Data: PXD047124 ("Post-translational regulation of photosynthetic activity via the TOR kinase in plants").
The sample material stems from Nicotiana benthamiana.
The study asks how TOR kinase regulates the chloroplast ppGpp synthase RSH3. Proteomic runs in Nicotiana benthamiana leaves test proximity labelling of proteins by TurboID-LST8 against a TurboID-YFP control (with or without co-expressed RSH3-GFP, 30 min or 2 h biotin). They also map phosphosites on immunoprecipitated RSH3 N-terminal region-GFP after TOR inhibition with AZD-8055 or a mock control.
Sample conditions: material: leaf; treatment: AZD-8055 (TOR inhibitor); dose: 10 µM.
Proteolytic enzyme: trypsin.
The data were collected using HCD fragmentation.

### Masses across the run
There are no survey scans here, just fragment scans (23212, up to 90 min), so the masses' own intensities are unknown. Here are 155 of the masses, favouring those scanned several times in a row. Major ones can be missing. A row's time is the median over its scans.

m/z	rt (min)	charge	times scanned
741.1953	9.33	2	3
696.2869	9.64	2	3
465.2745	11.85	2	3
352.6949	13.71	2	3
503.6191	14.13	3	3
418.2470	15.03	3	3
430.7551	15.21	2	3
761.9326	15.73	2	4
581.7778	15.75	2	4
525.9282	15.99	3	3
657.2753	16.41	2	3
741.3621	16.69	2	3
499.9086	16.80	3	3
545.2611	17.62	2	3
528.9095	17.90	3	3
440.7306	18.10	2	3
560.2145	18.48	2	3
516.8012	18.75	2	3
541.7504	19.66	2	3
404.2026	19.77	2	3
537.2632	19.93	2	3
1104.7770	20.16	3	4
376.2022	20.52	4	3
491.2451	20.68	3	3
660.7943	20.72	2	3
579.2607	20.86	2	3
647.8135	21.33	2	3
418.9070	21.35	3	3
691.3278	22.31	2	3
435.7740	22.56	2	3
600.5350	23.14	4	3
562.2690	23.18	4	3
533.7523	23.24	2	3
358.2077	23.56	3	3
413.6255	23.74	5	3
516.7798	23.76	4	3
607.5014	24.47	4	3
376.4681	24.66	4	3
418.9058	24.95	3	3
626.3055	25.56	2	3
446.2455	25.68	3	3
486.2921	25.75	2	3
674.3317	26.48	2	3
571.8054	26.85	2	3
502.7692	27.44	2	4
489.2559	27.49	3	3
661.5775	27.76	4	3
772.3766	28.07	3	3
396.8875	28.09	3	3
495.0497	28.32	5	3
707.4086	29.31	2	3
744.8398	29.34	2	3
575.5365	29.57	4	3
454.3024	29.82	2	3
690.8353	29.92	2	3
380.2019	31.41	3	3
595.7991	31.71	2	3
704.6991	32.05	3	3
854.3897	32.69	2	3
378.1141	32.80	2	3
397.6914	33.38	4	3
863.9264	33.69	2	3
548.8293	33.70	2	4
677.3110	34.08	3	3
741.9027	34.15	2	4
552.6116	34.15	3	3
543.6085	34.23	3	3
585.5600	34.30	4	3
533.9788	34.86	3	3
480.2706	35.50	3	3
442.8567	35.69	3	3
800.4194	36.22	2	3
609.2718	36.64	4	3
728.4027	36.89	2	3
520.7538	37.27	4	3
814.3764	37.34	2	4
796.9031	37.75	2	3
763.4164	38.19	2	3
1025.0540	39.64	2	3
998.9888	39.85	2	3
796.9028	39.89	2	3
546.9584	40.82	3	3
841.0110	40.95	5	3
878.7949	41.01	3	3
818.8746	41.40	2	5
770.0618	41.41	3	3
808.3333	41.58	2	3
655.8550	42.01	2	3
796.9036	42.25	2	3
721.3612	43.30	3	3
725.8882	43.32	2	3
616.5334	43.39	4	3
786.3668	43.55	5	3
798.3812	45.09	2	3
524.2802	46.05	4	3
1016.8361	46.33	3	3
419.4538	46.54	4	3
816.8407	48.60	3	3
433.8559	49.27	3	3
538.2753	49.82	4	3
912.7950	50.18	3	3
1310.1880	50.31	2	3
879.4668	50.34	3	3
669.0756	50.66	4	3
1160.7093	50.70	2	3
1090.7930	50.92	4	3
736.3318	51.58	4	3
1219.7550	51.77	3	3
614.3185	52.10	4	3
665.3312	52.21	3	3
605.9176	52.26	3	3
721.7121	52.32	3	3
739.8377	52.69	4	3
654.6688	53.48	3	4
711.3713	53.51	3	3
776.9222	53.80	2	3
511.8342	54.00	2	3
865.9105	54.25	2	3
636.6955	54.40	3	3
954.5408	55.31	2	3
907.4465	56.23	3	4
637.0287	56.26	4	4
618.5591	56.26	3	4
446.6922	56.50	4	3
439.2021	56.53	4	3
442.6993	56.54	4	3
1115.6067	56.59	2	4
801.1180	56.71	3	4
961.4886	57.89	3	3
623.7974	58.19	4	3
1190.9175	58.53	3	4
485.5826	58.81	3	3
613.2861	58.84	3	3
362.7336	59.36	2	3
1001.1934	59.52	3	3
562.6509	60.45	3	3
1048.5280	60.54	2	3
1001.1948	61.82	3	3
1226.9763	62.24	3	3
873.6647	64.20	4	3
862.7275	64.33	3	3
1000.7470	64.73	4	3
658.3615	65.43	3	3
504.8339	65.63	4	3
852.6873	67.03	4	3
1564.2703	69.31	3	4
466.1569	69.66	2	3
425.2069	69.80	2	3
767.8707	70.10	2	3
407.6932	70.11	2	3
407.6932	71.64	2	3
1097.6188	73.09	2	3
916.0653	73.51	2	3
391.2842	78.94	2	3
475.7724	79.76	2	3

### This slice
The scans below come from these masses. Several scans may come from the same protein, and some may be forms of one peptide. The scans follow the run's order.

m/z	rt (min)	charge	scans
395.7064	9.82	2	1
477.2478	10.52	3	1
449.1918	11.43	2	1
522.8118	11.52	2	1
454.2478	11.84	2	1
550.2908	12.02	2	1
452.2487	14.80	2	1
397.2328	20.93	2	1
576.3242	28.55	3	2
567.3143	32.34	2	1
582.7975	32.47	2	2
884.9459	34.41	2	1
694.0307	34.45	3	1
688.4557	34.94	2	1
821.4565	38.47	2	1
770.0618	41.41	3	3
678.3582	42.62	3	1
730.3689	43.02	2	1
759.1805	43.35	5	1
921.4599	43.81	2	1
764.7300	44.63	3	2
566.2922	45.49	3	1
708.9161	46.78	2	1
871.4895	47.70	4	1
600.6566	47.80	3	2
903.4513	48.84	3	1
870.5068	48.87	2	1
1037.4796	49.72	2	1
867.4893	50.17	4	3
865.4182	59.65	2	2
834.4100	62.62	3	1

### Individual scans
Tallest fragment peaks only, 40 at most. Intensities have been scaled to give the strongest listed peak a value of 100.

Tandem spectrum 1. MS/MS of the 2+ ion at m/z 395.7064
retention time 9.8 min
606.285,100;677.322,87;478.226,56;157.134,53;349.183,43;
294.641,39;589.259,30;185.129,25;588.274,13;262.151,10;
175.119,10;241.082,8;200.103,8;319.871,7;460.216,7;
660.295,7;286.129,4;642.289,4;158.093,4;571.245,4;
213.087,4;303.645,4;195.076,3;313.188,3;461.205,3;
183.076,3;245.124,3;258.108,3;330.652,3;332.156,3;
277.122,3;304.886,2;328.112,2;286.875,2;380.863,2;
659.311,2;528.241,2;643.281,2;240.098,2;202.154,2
Peptide candidates:
1. LAQESSR (very strong)
Annotation: 157.134: a2, 158.093: y1-NH3, 175.119: y1, 185.129: b2, 200.103: internal AQ, 240.098: internal QE-H2O, 245.124: y2-NH3, 258.108: internal QE, 262.151: y2, 294.641: y5-H2O 2+, 303.645: y5 2+, 313.188: b3, 330.652: y6-NH3 2+, 332.156: y3-NH3, 349.183: y3, 460.216: y4-H2O, 478.226: y4, 588.274: y5-H2O, 589.259: y5-NH3, 606.285: y5, 659.311: y6-H2O, 660.295: y6-NH3, 677.322: y6

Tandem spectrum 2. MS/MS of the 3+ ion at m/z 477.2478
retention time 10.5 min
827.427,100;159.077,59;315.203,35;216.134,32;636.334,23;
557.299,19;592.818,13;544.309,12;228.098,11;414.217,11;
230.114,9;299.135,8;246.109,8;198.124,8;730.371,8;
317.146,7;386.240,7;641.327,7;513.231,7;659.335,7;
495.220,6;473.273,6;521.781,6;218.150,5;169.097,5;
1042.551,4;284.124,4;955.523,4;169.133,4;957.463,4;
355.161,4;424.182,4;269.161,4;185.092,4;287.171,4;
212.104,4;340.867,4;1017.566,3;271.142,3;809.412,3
Peptide candidates:
1. ASASVKIGGYDIPK plus an aluminium ion in place of three protons (+23.958 Da), site not determined (very weak)
Annotation: 159.077: b2, 212.104: b3-H2O, 228.098: internal SAS-H2O, 230.114: b3, 246.109: internal SAS, 299.135: b4-H2O, 315.203: internal SVK, 317.146: b4, 386.240: internal ASVK, 544.309: b6, 557.299: y10 2+, 636.334: y12 2+

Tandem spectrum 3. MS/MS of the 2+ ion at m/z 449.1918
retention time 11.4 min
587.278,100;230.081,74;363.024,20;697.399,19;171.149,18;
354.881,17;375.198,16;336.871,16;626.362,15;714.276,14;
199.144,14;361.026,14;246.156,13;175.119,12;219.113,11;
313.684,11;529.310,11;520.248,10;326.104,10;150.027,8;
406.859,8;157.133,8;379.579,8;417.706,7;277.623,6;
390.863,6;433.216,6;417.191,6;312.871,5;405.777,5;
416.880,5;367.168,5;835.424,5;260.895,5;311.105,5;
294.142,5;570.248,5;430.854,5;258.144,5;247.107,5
Peptide candidates:
1. YM(ox)PDEAR (strong)
Annotation: 175.119: y1, 246.156: y2, 247.107: b2-CH4SO, 294.142: y5 2+, 311.105: b2, 375.198: y3, 417.191: prec-CH4SO 2+, 570.248: y5-NH3, 587.278: y5

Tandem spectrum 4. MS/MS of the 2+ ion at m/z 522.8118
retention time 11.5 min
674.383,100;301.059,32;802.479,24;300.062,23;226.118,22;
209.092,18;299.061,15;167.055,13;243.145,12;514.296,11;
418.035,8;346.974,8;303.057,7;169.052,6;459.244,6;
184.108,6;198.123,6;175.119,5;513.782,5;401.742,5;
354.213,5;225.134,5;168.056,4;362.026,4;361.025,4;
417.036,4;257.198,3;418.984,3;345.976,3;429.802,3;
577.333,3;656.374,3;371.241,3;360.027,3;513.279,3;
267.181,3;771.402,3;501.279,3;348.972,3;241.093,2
Peptide candidates:
1. NKKPTITSR (very strong)
Annotation: 175.119: y1, 225.134: b2-H2O, 226.118: b2-NH3, 243.145: b2, 257.198: internal KK, 354.213: b3-NH3, 371.241: b3, 401.742: y7 2+, 514.296: prec-NH3 2+, 577.333: y5, 656.374: y6-H2O, 674.383: y6, 802.479: y7

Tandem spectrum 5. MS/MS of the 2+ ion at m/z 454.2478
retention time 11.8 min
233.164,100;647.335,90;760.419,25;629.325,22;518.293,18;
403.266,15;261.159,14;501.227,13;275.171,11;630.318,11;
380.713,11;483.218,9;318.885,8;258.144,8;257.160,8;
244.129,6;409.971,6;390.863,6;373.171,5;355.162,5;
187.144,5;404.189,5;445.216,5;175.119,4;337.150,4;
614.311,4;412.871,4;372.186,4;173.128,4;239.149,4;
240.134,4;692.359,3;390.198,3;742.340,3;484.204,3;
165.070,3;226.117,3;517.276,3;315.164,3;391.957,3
Peptide candidates:
1. FIEDKQK (strong)
Annotation: 233.164: a2, 244.129: internal DK, 257.160: y2-H2O, 258.144: y2-NH3, 261.159: b2, 275.171: y2, 315.164: y5-H2O 2+, 355.162: internal EDK-H2O, 372.186: internal DKQ, 373.171: internal EDK, 380.713: y6 2+, 390.198: b3, 403.266: y3, 501.227: internal EDKQ, 518.293: y4, 629.325: y5-H2O, 647.335: y5, 760.419: y6

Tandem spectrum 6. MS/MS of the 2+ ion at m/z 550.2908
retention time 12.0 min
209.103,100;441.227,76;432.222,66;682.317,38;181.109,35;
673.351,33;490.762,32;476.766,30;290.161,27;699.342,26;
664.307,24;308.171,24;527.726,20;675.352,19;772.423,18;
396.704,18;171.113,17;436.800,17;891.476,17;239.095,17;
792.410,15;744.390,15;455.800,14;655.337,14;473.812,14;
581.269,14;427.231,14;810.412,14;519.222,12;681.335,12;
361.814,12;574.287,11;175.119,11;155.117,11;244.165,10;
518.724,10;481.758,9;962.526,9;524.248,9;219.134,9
Peptide candidates:
1. HAVSEGTKAVT (very strong)
Annotation: 171.113: internal AV, 181.109: a2, 209.103: b2, 219.134: y2, 290.161: b3-H2O, 308.171: b3, 396.704: y8 2+, 432.222: b9-H2O 2+, 441.227: b9 2+, 481.758: y10 2+, 490.762: b10 2+, 524.248: b5, 581.269: b6, 664.307: b7-H2O, 682.317: b7, 792.410: y8, 810.412: b8, 891.476: y9, 962.526: y10

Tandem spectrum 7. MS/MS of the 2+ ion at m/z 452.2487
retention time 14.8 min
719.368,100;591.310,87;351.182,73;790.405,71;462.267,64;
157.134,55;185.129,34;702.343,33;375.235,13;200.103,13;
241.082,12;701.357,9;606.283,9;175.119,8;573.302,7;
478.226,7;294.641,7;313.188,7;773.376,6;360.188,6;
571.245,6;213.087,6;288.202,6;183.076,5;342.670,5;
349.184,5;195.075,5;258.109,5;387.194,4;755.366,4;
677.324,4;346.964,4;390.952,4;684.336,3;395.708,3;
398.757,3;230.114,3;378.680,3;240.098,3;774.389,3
Compared with scan 1, the neutral mass is about 113.08 Da heavier. The peaks in common include scan 1's b2 and b3. Shifted by that mass: scan 1's y1 to 288.202 (y2 here), y2 to 375.235 (y3 here), y3 to 462.267 (y4 here), y4 to 591.310 (y5 here), y5 to 719.368 (y6 here).
Peptide candidates:
1. LAQESSRL (very strong)
Annotation: 157.134: a2, 185.129: b2, 200.103: internal AQ, 230.114: internal QE-CO, 240.098: internal QE-H2O, 258.109: internal QE, 288.202: y2, 313.188: b3, 351.182: y6-H2O 2+, 360.188: y6 2+, 375.235: y3, 387.194: y7-NH3 2+, 395.708: y7 2+, 462.267: y4, 573.302: y5-H2O, 591.310: y5, 701.357: y6-H2O, 702.343: y6-NH3, 719.368: y6, 755.366: b7-NH3, 773.376: y7-NH3, 790.405: y7

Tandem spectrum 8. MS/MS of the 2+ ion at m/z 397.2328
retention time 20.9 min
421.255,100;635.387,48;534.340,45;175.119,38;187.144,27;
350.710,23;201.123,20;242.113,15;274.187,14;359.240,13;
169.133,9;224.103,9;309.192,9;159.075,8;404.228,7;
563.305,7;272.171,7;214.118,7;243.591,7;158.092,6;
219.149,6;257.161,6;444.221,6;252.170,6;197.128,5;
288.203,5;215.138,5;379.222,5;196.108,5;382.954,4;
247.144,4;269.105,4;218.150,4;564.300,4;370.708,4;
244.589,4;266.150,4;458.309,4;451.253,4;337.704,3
Peptide candidates:
1. ASTLVFR (weak)
2. ASTLFVR (very weak)
The order of two neighbouring residues is in doubt.
Annotation under the best match: 158.092: y1-NH3, 159.075: b2, 175.119: y1, 187.144: internal TL-CO, 197.128: internal TL-H2O, 215.138: internal TL, 219.149: internal VF-CO, 242.113: b3-H2O, 247.144: internal VF, 309.192: y5-H2O 2+, 404.228: y3-NH3, 421.255: y3, 534.340: y4, 635.387: y5

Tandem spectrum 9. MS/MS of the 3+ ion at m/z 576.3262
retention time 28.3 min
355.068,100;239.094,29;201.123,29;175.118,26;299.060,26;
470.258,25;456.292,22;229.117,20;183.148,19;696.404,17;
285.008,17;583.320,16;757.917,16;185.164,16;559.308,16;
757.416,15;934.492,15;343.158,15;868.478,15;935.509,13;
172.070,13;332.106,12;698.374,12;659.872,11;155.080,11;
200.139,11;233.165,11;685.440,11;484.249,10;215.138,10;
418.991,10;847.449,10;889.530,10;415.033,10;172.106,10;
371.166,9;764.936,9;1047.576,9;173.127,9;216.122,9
Peptide candidates: no peptide assigned

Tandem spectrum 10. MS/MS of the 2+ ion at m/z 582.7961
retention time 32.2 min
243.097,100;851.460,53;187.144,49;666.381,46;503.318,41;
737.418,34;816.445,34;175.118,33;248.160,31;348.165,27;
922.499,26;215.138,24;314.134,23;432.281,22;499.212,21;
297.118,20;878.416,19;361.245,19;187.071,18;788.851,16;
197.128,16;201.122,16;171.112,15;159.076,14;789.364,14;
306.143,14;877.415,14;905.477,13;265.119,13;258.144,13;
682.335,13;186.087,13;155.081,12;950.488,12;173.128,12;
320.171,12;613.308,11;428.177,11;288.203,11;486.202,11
Peptide candidates:
1. (ac)-AEANAYAALTK (very strong)
Annotation: 186.087: internal AN, 187.144: internal LT-CO, 197.128: internal LT-H2O, 215.138: internal LT, 243.097: b2, 248.160: y2, 306.143: internal AYA, 314.134: b3, 361.245: y3, 428.177: b4, 432.281: y4, 499.212: b5, 503.318: y5, 666.381: y6, 737.418: y7, 851.460: y8, 905.477: y9-NH3, 922.499: y9

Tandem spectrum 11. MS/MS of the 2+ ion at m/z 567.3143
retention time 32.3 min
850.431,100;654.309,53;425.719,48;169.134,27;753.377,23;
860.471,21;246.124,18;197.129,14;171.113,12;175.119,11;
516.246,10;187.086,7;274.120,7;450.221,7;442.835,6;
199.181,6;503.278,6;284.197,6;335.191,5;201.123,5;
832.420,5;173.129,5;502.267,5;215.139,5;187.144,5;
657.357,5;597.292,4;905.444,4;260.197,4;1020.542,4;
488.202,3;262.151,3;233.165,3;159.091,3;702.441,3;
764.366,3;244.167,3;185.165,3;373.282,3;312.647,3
Peptide candidates:
1. LGIPVGFDSTK (very strong)
Annotation: 169.134: internal PV-CO, 171.113: b2, 197.129: internal PV, 284.197: b3, 335.191: y3, 425.719: y8 2+, 450.221: y4, 516.246: internal PVGFD, 597.292: y5, 654.309: y6, 753.377: y7, 832.420: y8-H2O, 850.431: y8, 1020.542: y10

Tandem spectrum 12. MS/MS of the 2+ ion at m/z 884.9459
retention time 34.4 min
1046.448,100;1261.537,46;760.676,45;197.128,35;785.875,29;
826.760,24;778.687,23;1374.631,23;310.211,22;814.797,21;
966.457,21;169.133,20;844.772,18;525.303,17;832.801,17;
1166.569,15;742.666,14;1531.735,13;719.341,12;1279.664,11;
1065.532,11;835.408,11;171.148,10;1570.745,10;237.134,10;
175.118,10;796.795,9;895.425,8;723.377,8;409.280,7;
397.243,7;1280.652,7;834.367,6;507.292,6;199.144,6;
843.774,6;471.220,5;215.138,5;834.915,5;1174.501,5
Peptide candidates:
1. VVPVLSQPDDAWTGER (very strong)
Annotation: 171.148: a2, 175.118: y1, 199.144: b2, 310.211: internal PVL, 397.243: internal PVLS, 409.280: internal VPVL, 525.303: internal PVLSQ, 719.341: y6, 785.875: y14 2+, 834.367: y7, 835.408: y15 2+, 1046.448: y9, 1174.501: y10, 1261.537: y11, 1374.631: y12, 1570.745: y14

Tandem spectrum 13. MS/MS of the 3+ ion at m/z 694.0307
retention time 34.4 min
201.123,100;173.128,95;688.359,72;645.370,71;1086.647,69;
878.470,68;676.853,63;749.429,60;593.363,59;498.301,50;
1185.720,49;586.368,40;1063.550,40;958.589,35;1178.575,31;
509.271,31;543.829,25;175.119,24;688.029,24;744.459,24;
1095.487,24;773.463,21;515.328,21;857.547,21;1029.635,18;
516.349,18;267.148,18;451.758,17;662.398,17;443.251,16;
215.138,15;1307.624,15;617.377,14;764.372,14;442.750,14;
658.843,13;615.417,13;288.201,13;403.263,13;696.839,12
Peptide candidates:
1. RELVFKEDGQEYAQVLR (very strong)
Annotation: 175.119: y1, 288.201: y2, 442.750: b7-H2O 2+, 443.251: b7-H2O 2+ M+1, 451.758: b7 2+, 498.301: b4, 509.271: b8 2+, 515.328: y4, 586.368: y5, 617.377: a5, 645.370: b5, 688.029: prec-H2O 3+, 688.359: prec-NH3 3+, 749.429: y6, 773.463: b6, 878.470: y7, 1063.550: y9, 1178.575: y10, 1307.624: y11

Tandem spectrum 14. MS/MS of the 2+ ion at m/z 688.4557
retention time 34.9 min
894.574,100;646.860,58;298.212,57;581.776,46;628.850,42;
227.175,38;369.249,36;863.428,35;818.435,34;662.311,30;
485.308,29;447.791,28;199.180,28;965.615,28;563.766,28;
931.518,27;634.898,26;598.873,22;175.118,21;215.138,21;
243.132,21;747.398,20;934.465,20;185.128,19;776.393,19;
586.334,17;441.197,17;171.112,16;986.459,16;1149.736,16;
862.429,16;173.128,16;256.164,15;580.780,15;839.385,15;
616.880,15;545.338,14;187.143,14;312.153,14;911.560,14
Peptide candidates:
1. LLALAPIAKPLAGK (moderate)
2. LLAIAPIAKPLAGK (very weak)
The sequence fits with Ile and with Leu.
Annotation under the best match: 199.180: a2, 227.175: b2, 256.164: internal ALA, 298.212: b3, 369.249: internal LALA, 447.791: y9 2+, 485.308: y5, 894.574: y9, 965.615: y10, 1149.736: y12

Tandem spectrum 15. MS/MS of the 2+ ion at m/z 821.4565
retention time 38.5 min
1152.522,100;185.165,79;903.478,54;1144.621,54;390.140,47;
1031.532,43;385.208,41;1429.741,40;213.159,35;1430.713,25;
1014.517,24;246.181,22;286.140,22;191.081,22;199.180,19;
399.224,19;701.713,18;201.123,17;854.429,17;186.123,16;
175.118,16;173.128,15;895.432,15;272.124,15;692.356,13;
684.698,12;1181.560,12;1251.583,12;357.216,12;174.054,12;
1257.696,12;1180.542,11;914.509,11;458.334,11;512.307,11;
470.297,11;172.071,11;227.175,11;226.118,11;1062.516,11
Peptide candidates:
1. LVGDILQSNEDLVVK (very strong)
Annotation: 185.165: a2, 199.180: internal IL-CO, 213.159: b2, 227.175: internal IL, 246.181: y2, 272.124: internal VGD, 286.140: internal GDI, 357.216: a4, 385.208: b4, 399.224: internal GDIL, 458.334: y4, 903.478: y8, 1014.517: y9-NH3, 1031.532: y9, 1144.621: y10, 1257.696: y11, 1429.741: y13

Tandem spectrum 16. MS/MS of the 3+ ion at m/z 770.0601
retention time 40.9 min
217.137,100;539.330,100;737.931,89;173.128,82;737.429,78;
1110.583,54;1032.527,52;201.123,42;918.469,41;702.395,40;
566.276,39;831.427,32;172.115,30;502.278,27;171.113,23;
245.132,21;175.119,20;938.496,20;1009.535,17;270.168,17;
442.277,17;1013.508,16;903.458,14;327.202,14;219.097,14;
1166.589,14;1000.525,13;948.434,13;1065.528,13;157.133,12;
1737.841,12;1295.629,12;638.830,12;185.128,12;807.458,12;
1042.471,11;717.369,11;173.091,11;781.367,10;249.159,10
Peptide candidates:
1. MIPTKPM(ox)VVETFSEYPPLGR (very strong)
Annotation: 171.113: internal LG, 175.119: y1, 217.137: a2, 245.132: b2, 270.168: y5 2+, 327.202: internal PTK, 442.277: y4, 539.330: y5, 702.395: y6, 831.427: y7, 918.469: y8, 1000.525: y18-CH4SO 2+, 1032.527: y18 2+, 1065.528: y9, 1166.589: y10, 1295.629: y11, 1737.841: y15

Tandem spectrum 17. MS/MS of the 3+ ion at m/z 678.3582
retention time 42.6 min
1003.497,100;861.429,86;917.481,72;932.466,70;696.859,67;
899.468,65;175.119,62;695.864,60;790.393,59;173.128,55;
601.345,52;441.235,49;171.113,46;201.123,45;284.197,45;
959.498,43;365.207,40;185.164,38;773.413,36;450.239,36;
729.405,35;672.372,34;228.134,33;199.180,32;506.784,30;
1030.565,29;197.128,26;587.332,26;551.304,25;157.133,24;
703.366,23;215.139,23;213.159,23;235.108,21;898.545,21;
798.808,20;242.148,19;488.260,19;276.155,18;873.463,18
Peptide candidates:
1. RFPSLQSTIAAASNEALEK (very strong)
Annotation: 173.128: internal SL-CO, 197.128: internal TI-H2O, 201.123: internal SL, 215.139: internal TI, 242.148: internal LQ, 276.155: y2, 365.207: b6 2+, 450.239: b8-H2O 2+, 488.260: b4, 506.784: b9-H2O 2+, 551.304: b10 2+, 601.345: b5, 703.366: y6, 729.405: b6, 773.413: y15 2+, 790.393: y7, 861.429: y8, 899.468: b8-H2O, 917.481: b8, 932.466: y9, 1003.497: y10, 1030.565: b9

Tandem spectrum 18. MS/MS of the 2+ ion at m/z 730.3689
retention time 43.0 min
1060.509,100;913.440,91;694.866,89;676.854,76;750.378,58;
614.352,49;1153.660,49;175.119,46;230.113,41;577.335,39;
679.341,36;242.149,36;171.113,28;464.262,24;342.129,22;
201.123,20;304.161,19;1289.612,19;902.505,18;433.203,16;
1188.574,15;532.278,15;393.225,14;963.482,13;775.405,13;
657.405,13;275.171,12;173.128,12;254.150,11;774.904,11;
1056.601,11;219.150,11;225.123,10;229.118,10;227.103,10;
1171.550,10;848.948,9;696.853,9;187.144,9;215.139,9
Peptide candidates:
1. GITQFYAFVEER (strong)
Annotation: 171.113: b2, 175.119: y1, 187.144: internal IT-CO, 201.123: internal VE-CO, 215.139: internal IT, 229.118: internal VE, 230.113: internal TQ, 254.150: b3-H2O, 304.161: y2, 433.203: y3, 679.341: y5, 750.378: y6, 913.440: y7, 1060.509: y8, 1171.550: y9-NH3, 1188.574: y9, 1289.612: y10

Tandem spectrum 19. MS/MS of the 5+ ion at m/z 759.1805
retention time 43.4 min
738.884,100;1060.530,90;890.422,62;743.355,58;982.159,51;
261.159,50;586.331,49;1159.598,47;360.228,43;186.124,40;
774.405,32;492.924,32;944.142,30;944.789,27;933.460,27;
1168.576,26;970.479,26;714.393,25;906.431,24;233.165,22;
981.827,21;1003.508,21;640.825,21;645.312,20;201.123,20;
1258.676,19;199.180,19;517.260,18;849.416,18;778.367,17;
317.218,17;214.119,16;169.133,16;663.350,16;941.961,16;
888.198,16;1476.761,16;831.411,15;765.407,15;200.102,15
Peptide candidates:
1. GAASFTSQVIIMNHPGQIGN(deam)GYAPVLDC(cam)HTSHIAVK (moderate)
Annotation: 200.102: b3, 317.218: y3, 492.924: y13 3+, 640.825: y11 2+, 738.884: y13 2+, 765.407: y14-H2O 2+, 774.405: y14 2+, 831.411: b9-H2O, 849.416: b9, 906.431: y25 3+, 933.460: y17-NH3 2+, 941.961: y17 2+, 944.142: y26 3+, 970.479: y18 2+, 981.827: y27 3+, 982.159: y27 3+ M+1, 1476.761: y13

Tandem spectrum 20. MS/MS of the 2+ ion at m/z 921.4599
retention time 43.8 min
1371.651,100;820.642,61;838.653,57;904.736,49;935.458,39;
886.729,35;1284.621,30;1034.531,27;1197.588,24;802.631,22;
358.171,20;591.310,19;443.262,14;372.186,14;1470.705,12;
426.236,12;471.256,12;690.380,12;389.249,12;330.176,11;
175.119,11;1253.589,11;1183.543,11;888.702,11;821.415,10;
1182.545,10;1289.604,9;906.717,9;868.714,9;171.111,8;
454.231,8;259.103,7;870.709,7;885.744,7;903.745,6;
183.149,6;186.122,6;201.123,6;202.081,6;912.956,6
Peptide candidates:
1. IGSNVSSYVNMVSDTLR (very strong)
Annotation: 171.111: b2, 175.119: y1, 202.081: internal SN, 259.103: internal GSN, 358.171: internal GSNV, 372.186: b4, 389.249: y3, 443.262: a5, 454.231: b5-NH3, 471.256: b5, 591.310: y5, 690.380: y6, 821.415: y7, 935.458: y8, 1034.531: y9, 1197.588: y10, 1284.621: y11, 1371.651: y12, 1470.705: y13

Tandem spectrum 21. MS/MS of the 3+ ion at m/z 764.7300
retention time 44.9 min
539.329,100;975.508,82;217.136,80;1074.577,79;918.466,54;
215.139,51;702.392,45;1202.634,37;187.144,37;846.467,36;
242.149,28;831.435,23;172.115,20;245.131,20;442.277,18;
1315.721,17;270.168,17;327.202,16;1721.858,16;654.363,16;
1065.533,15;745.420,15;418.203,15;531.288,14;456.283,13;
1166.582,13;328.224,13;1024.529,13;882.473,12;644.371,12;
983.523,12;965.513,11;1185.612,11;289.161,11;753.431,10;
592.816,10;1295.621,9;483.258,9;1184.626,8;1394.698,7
Against scan 16, this peptide measures about 15.99 Da lighter. Shared peaks include that scan's y5, y5 2+, y6, y7, y8, y9, y10 and y11. Moved by the same mass, divided by the ion's charge: scan 16's y15 to 1721.858, y18 2+ to 1024.529.
Peptide candidates:
1. MIPTKPMVVETFSEYPPLGR (very strong)
Annotation: 217.136: a2, 245.131: b2, 270.168: y5 2+, 327.202: internal PTK, 442.277: y4, 539.329: y5, 654.363: internal PTKPMV, 702.392: y6, 831.435: y7, 918.466: y8, 1024.529: y18 2+, 1065.533: y9, 1166.582: y10, 1295.621: y11, 1394.698: y12, 1721.858: y15

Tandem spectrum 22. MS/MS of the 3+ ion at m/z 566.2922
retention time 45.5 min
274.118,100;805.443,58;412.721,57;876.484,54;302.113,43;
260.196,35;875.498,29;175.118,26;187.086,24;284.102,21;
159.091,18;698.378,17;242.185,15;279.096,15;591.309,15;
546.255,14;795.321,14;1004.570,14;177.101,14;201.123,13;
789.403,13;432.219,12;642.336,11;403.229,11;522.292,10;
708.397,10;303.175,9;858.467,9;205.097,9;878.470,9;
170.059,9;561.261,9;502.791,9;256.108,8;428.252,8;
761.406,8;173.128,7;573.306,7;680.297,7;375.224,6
Peptide candidates:
1. DWYDIKAPSVFDIK (very strong)
Annotation: 159.091: immonium W, 242.185: y2-H2O, 260.196: y2, 274.118: a2, 279.096: internal YD, 284.102: b2-H2O, 302.113: b2, 375.224: y3, 403.229: y7 2+, 428.252: internal DIKA, 502.791: y9 2+, 522.292: y4, 546.255: internal PSVFD, 698.378: y12 2+, 708.397: y6, 805.443: y7, 858.467: y8-H2O, 876.484: y8, 1004.570: y9

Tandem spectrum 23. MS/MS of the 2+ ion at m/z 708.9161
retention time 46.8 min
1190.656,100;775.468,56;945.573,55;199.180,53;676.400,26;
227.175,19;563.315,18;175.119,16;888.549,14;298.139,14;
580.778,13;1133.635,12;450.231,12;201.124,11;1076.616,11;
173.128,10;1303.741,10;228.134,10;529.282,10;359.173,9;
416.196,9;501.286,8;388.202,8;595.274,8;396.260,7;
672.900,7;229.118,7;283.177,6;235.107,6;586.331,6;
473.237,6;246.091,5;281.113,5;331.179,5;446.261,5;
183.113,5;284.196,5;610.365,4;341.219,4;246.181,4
Peptide candidates:
1. ILGGMGIVILSTSR (very strong)
Annotation: 173.128: internal LS-CO, 175.119: y1, 183.113: internal LS-H2O, 199.180: a2, 201.124: internal LS, 227.175: b2, 228.134: internal LGG, 246.091: internal GGM, 284.196: b3, 341.219: b4, 359.173: internal LGGM, 450.231: y4, 501.286: a6, 529.282: b6, 563.315: y5, 676.400: y6, 775.468: y7, 888.549: y8, 945.573: y9, 1076.616: y10, 1133.635: y11, 1190.656: y12, 1303.741: y13

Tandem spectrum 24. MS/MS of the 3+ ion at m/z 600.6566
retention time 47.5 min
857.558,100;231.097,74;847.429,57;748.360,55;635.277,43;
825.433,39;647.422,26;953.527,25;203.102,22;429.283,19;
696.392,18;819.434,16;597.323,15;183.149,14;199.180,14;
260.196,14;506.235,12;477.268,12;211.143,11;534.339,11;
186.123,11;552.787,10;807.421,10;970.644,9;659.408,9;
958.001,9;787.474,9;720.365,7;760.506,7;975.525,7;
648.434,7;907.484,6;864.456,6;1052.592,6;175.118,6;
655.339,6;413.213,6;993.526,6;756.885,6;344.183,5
Peptide candidates:
1. ARYDEIVKEVSSYLK (very strong)
Annotation: 260.196: y2, 477.268: y8 2+, 506.235: b4, 552.787: b9 2+, 597.323: y5, 635.277: b5, 696.392: y6, 720.365: a6, 748.360: b6, 807.421: y7-H2O, 819.434: a7, 825.433: y7, 847.429: b7, 953.527: y8, 975.525: b8, 1052.592: y9

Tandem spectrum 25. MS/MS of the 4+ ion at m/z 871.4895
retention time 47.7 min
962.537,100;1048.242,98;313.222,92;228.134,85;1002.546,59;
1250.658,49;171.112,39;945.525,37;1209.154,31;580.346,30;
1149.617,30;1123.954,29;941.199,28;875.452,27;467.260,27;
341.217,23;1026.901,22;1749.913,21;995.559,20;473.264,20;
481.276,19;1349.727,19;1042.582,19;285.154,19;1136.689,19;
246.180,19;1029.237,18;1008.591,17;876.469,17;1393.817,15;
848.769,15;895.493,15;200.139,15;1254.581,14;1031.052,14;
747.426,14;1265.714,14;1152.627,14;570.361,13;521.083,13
Peptide candidates:
1. IGGIGTVPVGRVETGVLKPGM(ox)VVTFGPTGLTTEVK (strong)
Annotation: 171.112: b2, 200.139: a3, 228.134: b3, 246.180: y2, 285.154: internal GGIG, 313.222: a4, 341.217: b4, 473.264: y9 2+, 481.276: b6-H2O, 580.346: b7-H2O, 747.426: y7, 875.452: y17 2+, 945.525: y9, 962.537: y28 3+, 995.559: y29 3+, 1002.546: y10, 1029.237: y30 3+, 1048.242: y31 3+, 1123.954: y34 3+, 1149.617: y11, 1250.658: y12, 1349.727: y13, 1749.913: y17

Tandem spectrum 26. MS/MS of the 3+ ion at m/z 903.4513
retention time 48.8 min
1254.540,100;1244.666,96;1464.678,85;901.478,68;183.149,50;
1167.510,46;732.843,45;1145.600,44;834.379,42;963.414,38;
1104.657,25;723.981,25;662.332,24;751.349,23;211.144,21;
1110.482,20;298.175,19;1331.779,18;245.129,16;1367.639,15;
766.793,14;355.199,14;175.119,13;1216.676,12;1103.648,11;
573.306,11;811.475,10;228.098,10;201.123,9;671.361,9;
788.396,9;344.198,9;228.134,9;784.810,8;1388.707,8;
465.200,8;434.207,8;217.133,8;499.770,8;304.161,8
Peptide candidates: none found

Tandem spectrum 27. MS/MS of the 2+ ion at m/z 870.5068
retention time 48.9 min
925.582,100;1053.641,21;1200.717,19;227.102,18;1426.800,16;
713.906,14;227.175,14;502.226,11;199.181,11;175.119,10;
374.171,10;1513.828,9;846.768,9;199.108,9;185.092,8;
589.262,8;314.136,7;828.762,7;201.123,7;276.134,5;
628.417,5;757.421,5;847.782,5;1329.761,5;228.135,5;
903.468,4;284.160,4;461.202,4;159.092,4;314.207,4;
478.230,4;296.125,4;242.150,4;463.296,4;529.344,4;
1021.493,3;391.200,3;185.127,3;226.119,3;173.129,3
Peptide candidates:
1. LLSPEFQPSIVQLIR (very strong)
Annotation: 173.129: internal LS-CO, 175.119: y1, 185.092: internal SP, 199.108: internal PE-CO, 199.181: a2, 201.123: internal LS, 226.119: internal QP, 227.102: internal PE, 227.175: b2, 228.135: internal VQ, 242.150: internal QL, 276.134: internal FQ, 296.125: internal SPE-H2O, 314.136: internal SPE, 314.207: b3, 374.171: internal PEF, 461.202: internal SPEF, 463.296: y8 2+, 502.226: internal PEFQ, 529.344: y4, 628.417: y5, 713.906: y12 2+, 757.421: y13 2+, 925.582: y8, 1053.641: y9, 1200.717: y10, 1329.761: y11, 1426.800: y12, 1513.828: y13

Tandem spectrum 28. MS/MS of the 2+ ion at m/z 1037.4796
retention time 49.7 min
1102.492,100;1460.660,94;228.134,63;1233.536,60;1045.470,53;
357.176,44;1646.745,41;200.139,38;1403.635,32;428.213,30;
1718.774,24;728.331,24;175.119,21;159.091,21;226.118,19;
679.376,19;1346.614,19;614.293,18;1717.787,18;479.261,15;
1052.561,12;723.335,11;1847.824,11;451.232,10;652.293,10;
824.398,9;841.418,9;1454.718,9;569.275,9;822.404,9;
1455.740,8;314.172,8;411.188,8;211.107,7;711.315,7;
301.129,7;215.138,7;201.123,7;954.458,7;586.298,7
Peptide candidates:
1. NLEAWGGLMGPGYNYFER (very strong)
Annotation: 159.091: immonium W, 175.119: y1, 200.139: a2, 211.107: b2-NH3, 228.134: b2, 301.129: internal WGG, 314.172: internal LEA, 357.176: b3, 411.188: b4-NH3, 428.213: b4, 451.232: y3, 586.298: a5, 614.293: b5, 711.315: b7-NH3, 728.331: b7, 824.398: b8-NH3, 841.418: b8, 1045.470: y8, 1102.492: y9, 1233.536: y10, 1346.614: b13, 1403.635: y12, 1460.660: b14, 1646.745: y14, 1717.787: y15

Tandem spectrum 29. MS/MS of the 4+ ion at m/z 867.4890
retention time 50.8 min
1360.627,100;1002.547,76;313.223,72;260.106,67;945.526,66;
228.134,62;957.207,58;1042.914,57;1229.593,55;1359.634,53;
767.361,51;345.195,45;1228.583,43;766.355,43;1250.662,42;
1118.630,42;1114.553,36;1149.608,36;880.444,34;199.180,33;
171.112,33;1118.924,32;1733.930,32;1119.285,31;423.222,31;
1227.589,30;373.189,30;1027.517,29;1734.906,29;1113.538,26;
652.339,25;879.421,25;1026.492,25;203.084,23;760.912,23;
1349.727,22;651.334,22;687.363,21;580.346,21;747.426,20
Compared with scan 25, this peptide measures about 16.00 Da lighter. Shared peaks include scan 25's b2, b3, y7, y9, y10, y11, y12 and y13. Shifted by that mass, divided by the ion's charge: scan 25's y17 to 1733.930, y28 3+ to 957.207, y31 3+ to 1042.914, y34 3+ to 1118.630.
Peptide candidates:
1. IGGIGTVPVGRVETGVLKPGMVVTFGPTGLTTEVK (strong)
Annotation: 171.112: b2, 228.134: b3, 580.346: b7-H2O, 747.426: y7, 945.526: y9, 957.207: y28 3+, 1002.547: y10, 1042.914: y31 3+, 1118.630: y34 3+, 1149.608: y11, 1250.662: y12, 1349.727: y13, 1733.930: y17

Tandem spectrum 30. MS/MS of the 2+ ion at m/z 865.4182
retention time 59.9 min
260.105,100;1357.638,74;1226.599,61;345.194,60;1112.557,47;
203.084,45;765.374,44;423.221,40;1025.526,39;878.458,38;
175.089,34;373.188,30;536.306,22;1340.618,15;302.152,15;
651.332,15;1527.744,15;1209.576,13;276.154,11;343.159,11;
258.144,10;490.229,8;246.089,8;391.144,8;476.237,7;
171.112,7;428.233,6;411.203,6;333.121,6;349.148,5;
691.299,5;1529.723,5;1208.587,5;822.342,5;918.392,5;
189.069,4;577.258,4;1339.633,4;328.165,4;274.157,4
Peptide candidates:
1. AMGIMNSFINDIFEK (very strong)
Annotation: 171.112: internal GI, 175.089: a2, 189.069: internal MG, 203.084: b2, 246.089: internal MN, 258.144: y2-H2O, 260.105: b3, 276.154: y2, 302.152: internal MGI, 333.121: internal MNS, 343.159: internal IND, 345.194: a4, 349.148: internal NSF, 373.188: b4, 423.221: y3, 490.229: internal FIND, 536.306: y4, 651.332: y5, 765.374: y6, 878.458: y7, 1025.526: y8, 1112.557: y9, 1208.587: y10-H2O, 1209.576: y10-NH3, 1226.599: y10, 1339.633: y11-H2O, 1340.618: y11-NH3, 1357.638: y11, 1527.744: y13

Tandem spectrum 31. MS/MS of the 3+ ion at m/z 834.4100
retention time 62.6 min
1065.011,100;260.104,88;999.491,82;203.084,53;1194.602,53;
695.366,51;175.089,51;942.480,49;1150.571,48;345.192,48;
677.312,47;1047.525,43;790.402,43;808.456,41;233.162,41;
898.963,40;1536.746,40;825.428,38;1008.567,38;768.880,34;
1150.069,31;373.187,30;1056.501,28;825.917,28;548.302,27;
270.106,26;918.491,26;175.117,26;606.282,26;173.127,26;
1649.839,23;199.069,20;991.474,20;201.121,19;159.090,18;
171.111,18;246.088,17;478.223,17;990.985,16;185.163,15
Against scan 30, the neutral mass is about 771.39 Da heavier. The peaks in common include scan 30's b2, b3 and b4. Moved by the same mass: scan 30's y2 to 1047.525 (y9 here), y3 to 1194.602 (y10 here), y6 to 1536.746 (y13 here), y7 to 1649.839 (y14 here).
Peptide candidates:
1. AMGIMNSFINDIFEKLAQESSR (very strong)
Annotation: 171.111: internal GI, 175.089: a2, 175.117: y1, 203.084: b2, 246.088: internal MN, 260.104: b3, 345.192: a4, 373.187: b4, 478.223: y4, 606.282: y5, 677.312: y6, 768.880: y13 2+, 790.402: y7, 825.428: y14 2+, 898.963: y15 2+, 918.491: y8, 942.480: y16 2+, 990.985: y17-NH3 2+, 999.491: y17 2+, 1047.525: y9, 1056.501: y18-NH3 2+, 1065.011: y18 2+, 1150.069: y20 2+, 1150.571: y20 2+ M+1, 1194.602: y10, 1536.746: y13, 1649.839: y14

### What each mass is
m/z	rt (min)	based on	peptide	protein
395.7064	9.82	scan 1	LAQESSR	H2b
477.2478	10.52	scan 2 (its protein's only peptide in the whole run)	ASASVKIGGYDIPK, carrying an aluminium ion in place of three protons (+23.958 Da) at an undetermined site (only a guess)	Cytochrome P450 98A2-like (A0A1U7VA94), if the peptide is right (rests on one peptide)
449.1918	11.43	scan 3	YM(ox)PDEAR	Eukaryotic translation initiation factor 4C (A0A1U7XQ36)
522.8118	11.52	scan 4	NKKPTITSR	H2b
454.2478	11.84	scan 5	FIEDKQK	Histone H1-like (A0A1U7WFP7)
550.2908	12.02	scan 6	HAVSEGTKAVT	H2b
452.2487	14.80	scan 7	LAQESSRL	H2b
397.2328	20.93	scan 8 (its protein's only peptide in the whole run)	ASTLVFR (uncertain)	AP-3 complex subunit beta (A0A1U7Y9J7), if the peptide is right (rests on one peptide)
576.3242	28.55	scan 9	unknown	-
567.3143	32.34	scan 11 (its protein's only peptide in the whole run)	LGIPVGFDSTK	U4/U6.U5 small nuclear ribonucleoprotein 27 kDa protein (A0A1U7XPM7) (rests on one peptide)
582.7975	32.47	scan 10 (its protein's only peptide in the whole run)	(ac)-AEANAYAALTK	Annexin D4-like (A0A1S3YGW3) (rests on one peptide)
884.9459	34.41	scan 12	VVPVLSQPDDAWTGER	Fruit protein pKIWI502 (A0A1U7WSR1)
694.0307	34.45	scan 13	RELVFKEDGQEYAQVLR	Eukaryotic translation initiation factor 4C (A0A1U7XQ36)
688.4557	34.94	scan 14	LLALAPIAKPLAGK (I or L uncertain)	H/ACA ribonucleoprotein complex subunit 2 (A0A1U7Y3F1)
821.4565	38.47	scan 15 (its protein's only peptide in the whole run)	LVGDILQSNEDLVVK	U3 small nucleolar RNA-associated protein 18 homolog (A0A1U7WK57) (rests on one peptide)
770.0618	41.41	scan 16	MIPTKPM(ox)VVETFSEYPPLGR	Elongation factor 1-alpha (P43643)
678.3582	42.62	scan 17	RFPSLQSTIAAASNEALEK	Dynamin-related protein 1E-like (A0A1U7YAG0)
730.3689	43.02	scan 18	GITQFYAFVEER	RNA helicase (A0A1U7USQ9)
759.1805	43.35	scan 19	GAASFTSQVIIMNHPGQIGN(deam)GYAPVLDC(cam)HTSHIAVK (uncertain)	Elongation factor 1-alpha (P43643), if the peptide is right
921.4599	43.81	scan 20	IGSNVSSYVNMVSDTLR	Dynamin-related protein 1E-like (A0A1U7YAG0)
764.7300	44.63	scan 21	MIPTKPMVVETFSEYPPLGR	Elongation factor 1-alpha (P43643)
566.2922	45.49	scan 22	DWYDIKAPSVFDIK	cyc07
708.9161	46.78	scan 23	ILGGMGIVILSTSR	rps8
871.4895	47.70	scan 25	IGGIGTVPVGRVETGVLKPGM(ox)VVTFGPTGLTTEVK	Elongation factor 1-alpha (P43643)
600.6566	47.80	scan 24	ARYDEIVKEVSSYLK	Elongation factor 1-alpha (P43643)
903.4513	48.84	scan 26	unknown	-
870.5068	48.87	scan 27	LLSPEFQPSIVQLIR	RNA helicase (A0A1U7USQ9)
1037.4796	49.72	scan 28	NLEAWGGLMGPGYNYFER	Uncharacterized protein LOC104246289 (A0A1U7YB80)
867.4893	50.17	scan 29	IGGIGTVPVGRVETGVLKPGMVVTFGPTGLTTEVK	Elongation factor 1-alpha (P43643)
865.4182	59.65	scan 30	AMGIMNSFINDIFEK	H2b
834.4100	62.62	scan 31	AMGIMNSFINDIFEKLAQESSR	H2b

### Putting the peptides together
- Scans 1, 4, 6, 7, 30 and 31: 6 peptides of Histone H2B (H2b, A2IBL2, Nicotiana benthamiana). These scans cover residues 81-103, 107-115 and 132-142 of its 147 residues.
- Scans 3 and 13: 2 peptides of Eukaryotic translation initiation factor 4C (LOC104236402, A0A1U7XQ36, Nicotiana sylvestris). These scans cover residues 24-40 and 95-101 of its 145 residues.
- Scans 16, 21, 24, 25 and 29: 3 peptides of Elongation factor 1-alpha (P43643, Nicotiana tabacum). These scans cover residues 165-179, 244-278 and 392-411 of its 447 residues. Scan 19 may belong here too.
- Scans 17 and 20: 2 peptides of Dynamin-related protein 1E-like (LOC104245072, A0A1U7YAG0, Nicotiana sylvestris). These scans cover residues 450-468 and 525-541 of its 614 residues.
- Scans 18 and 27: 2 peptides of RNA helicase (LOC104210135, A0A1U7USQ9, Nicotiana sylvestris). These scans cover residues 284-298 and 341-352 of its 504 residues.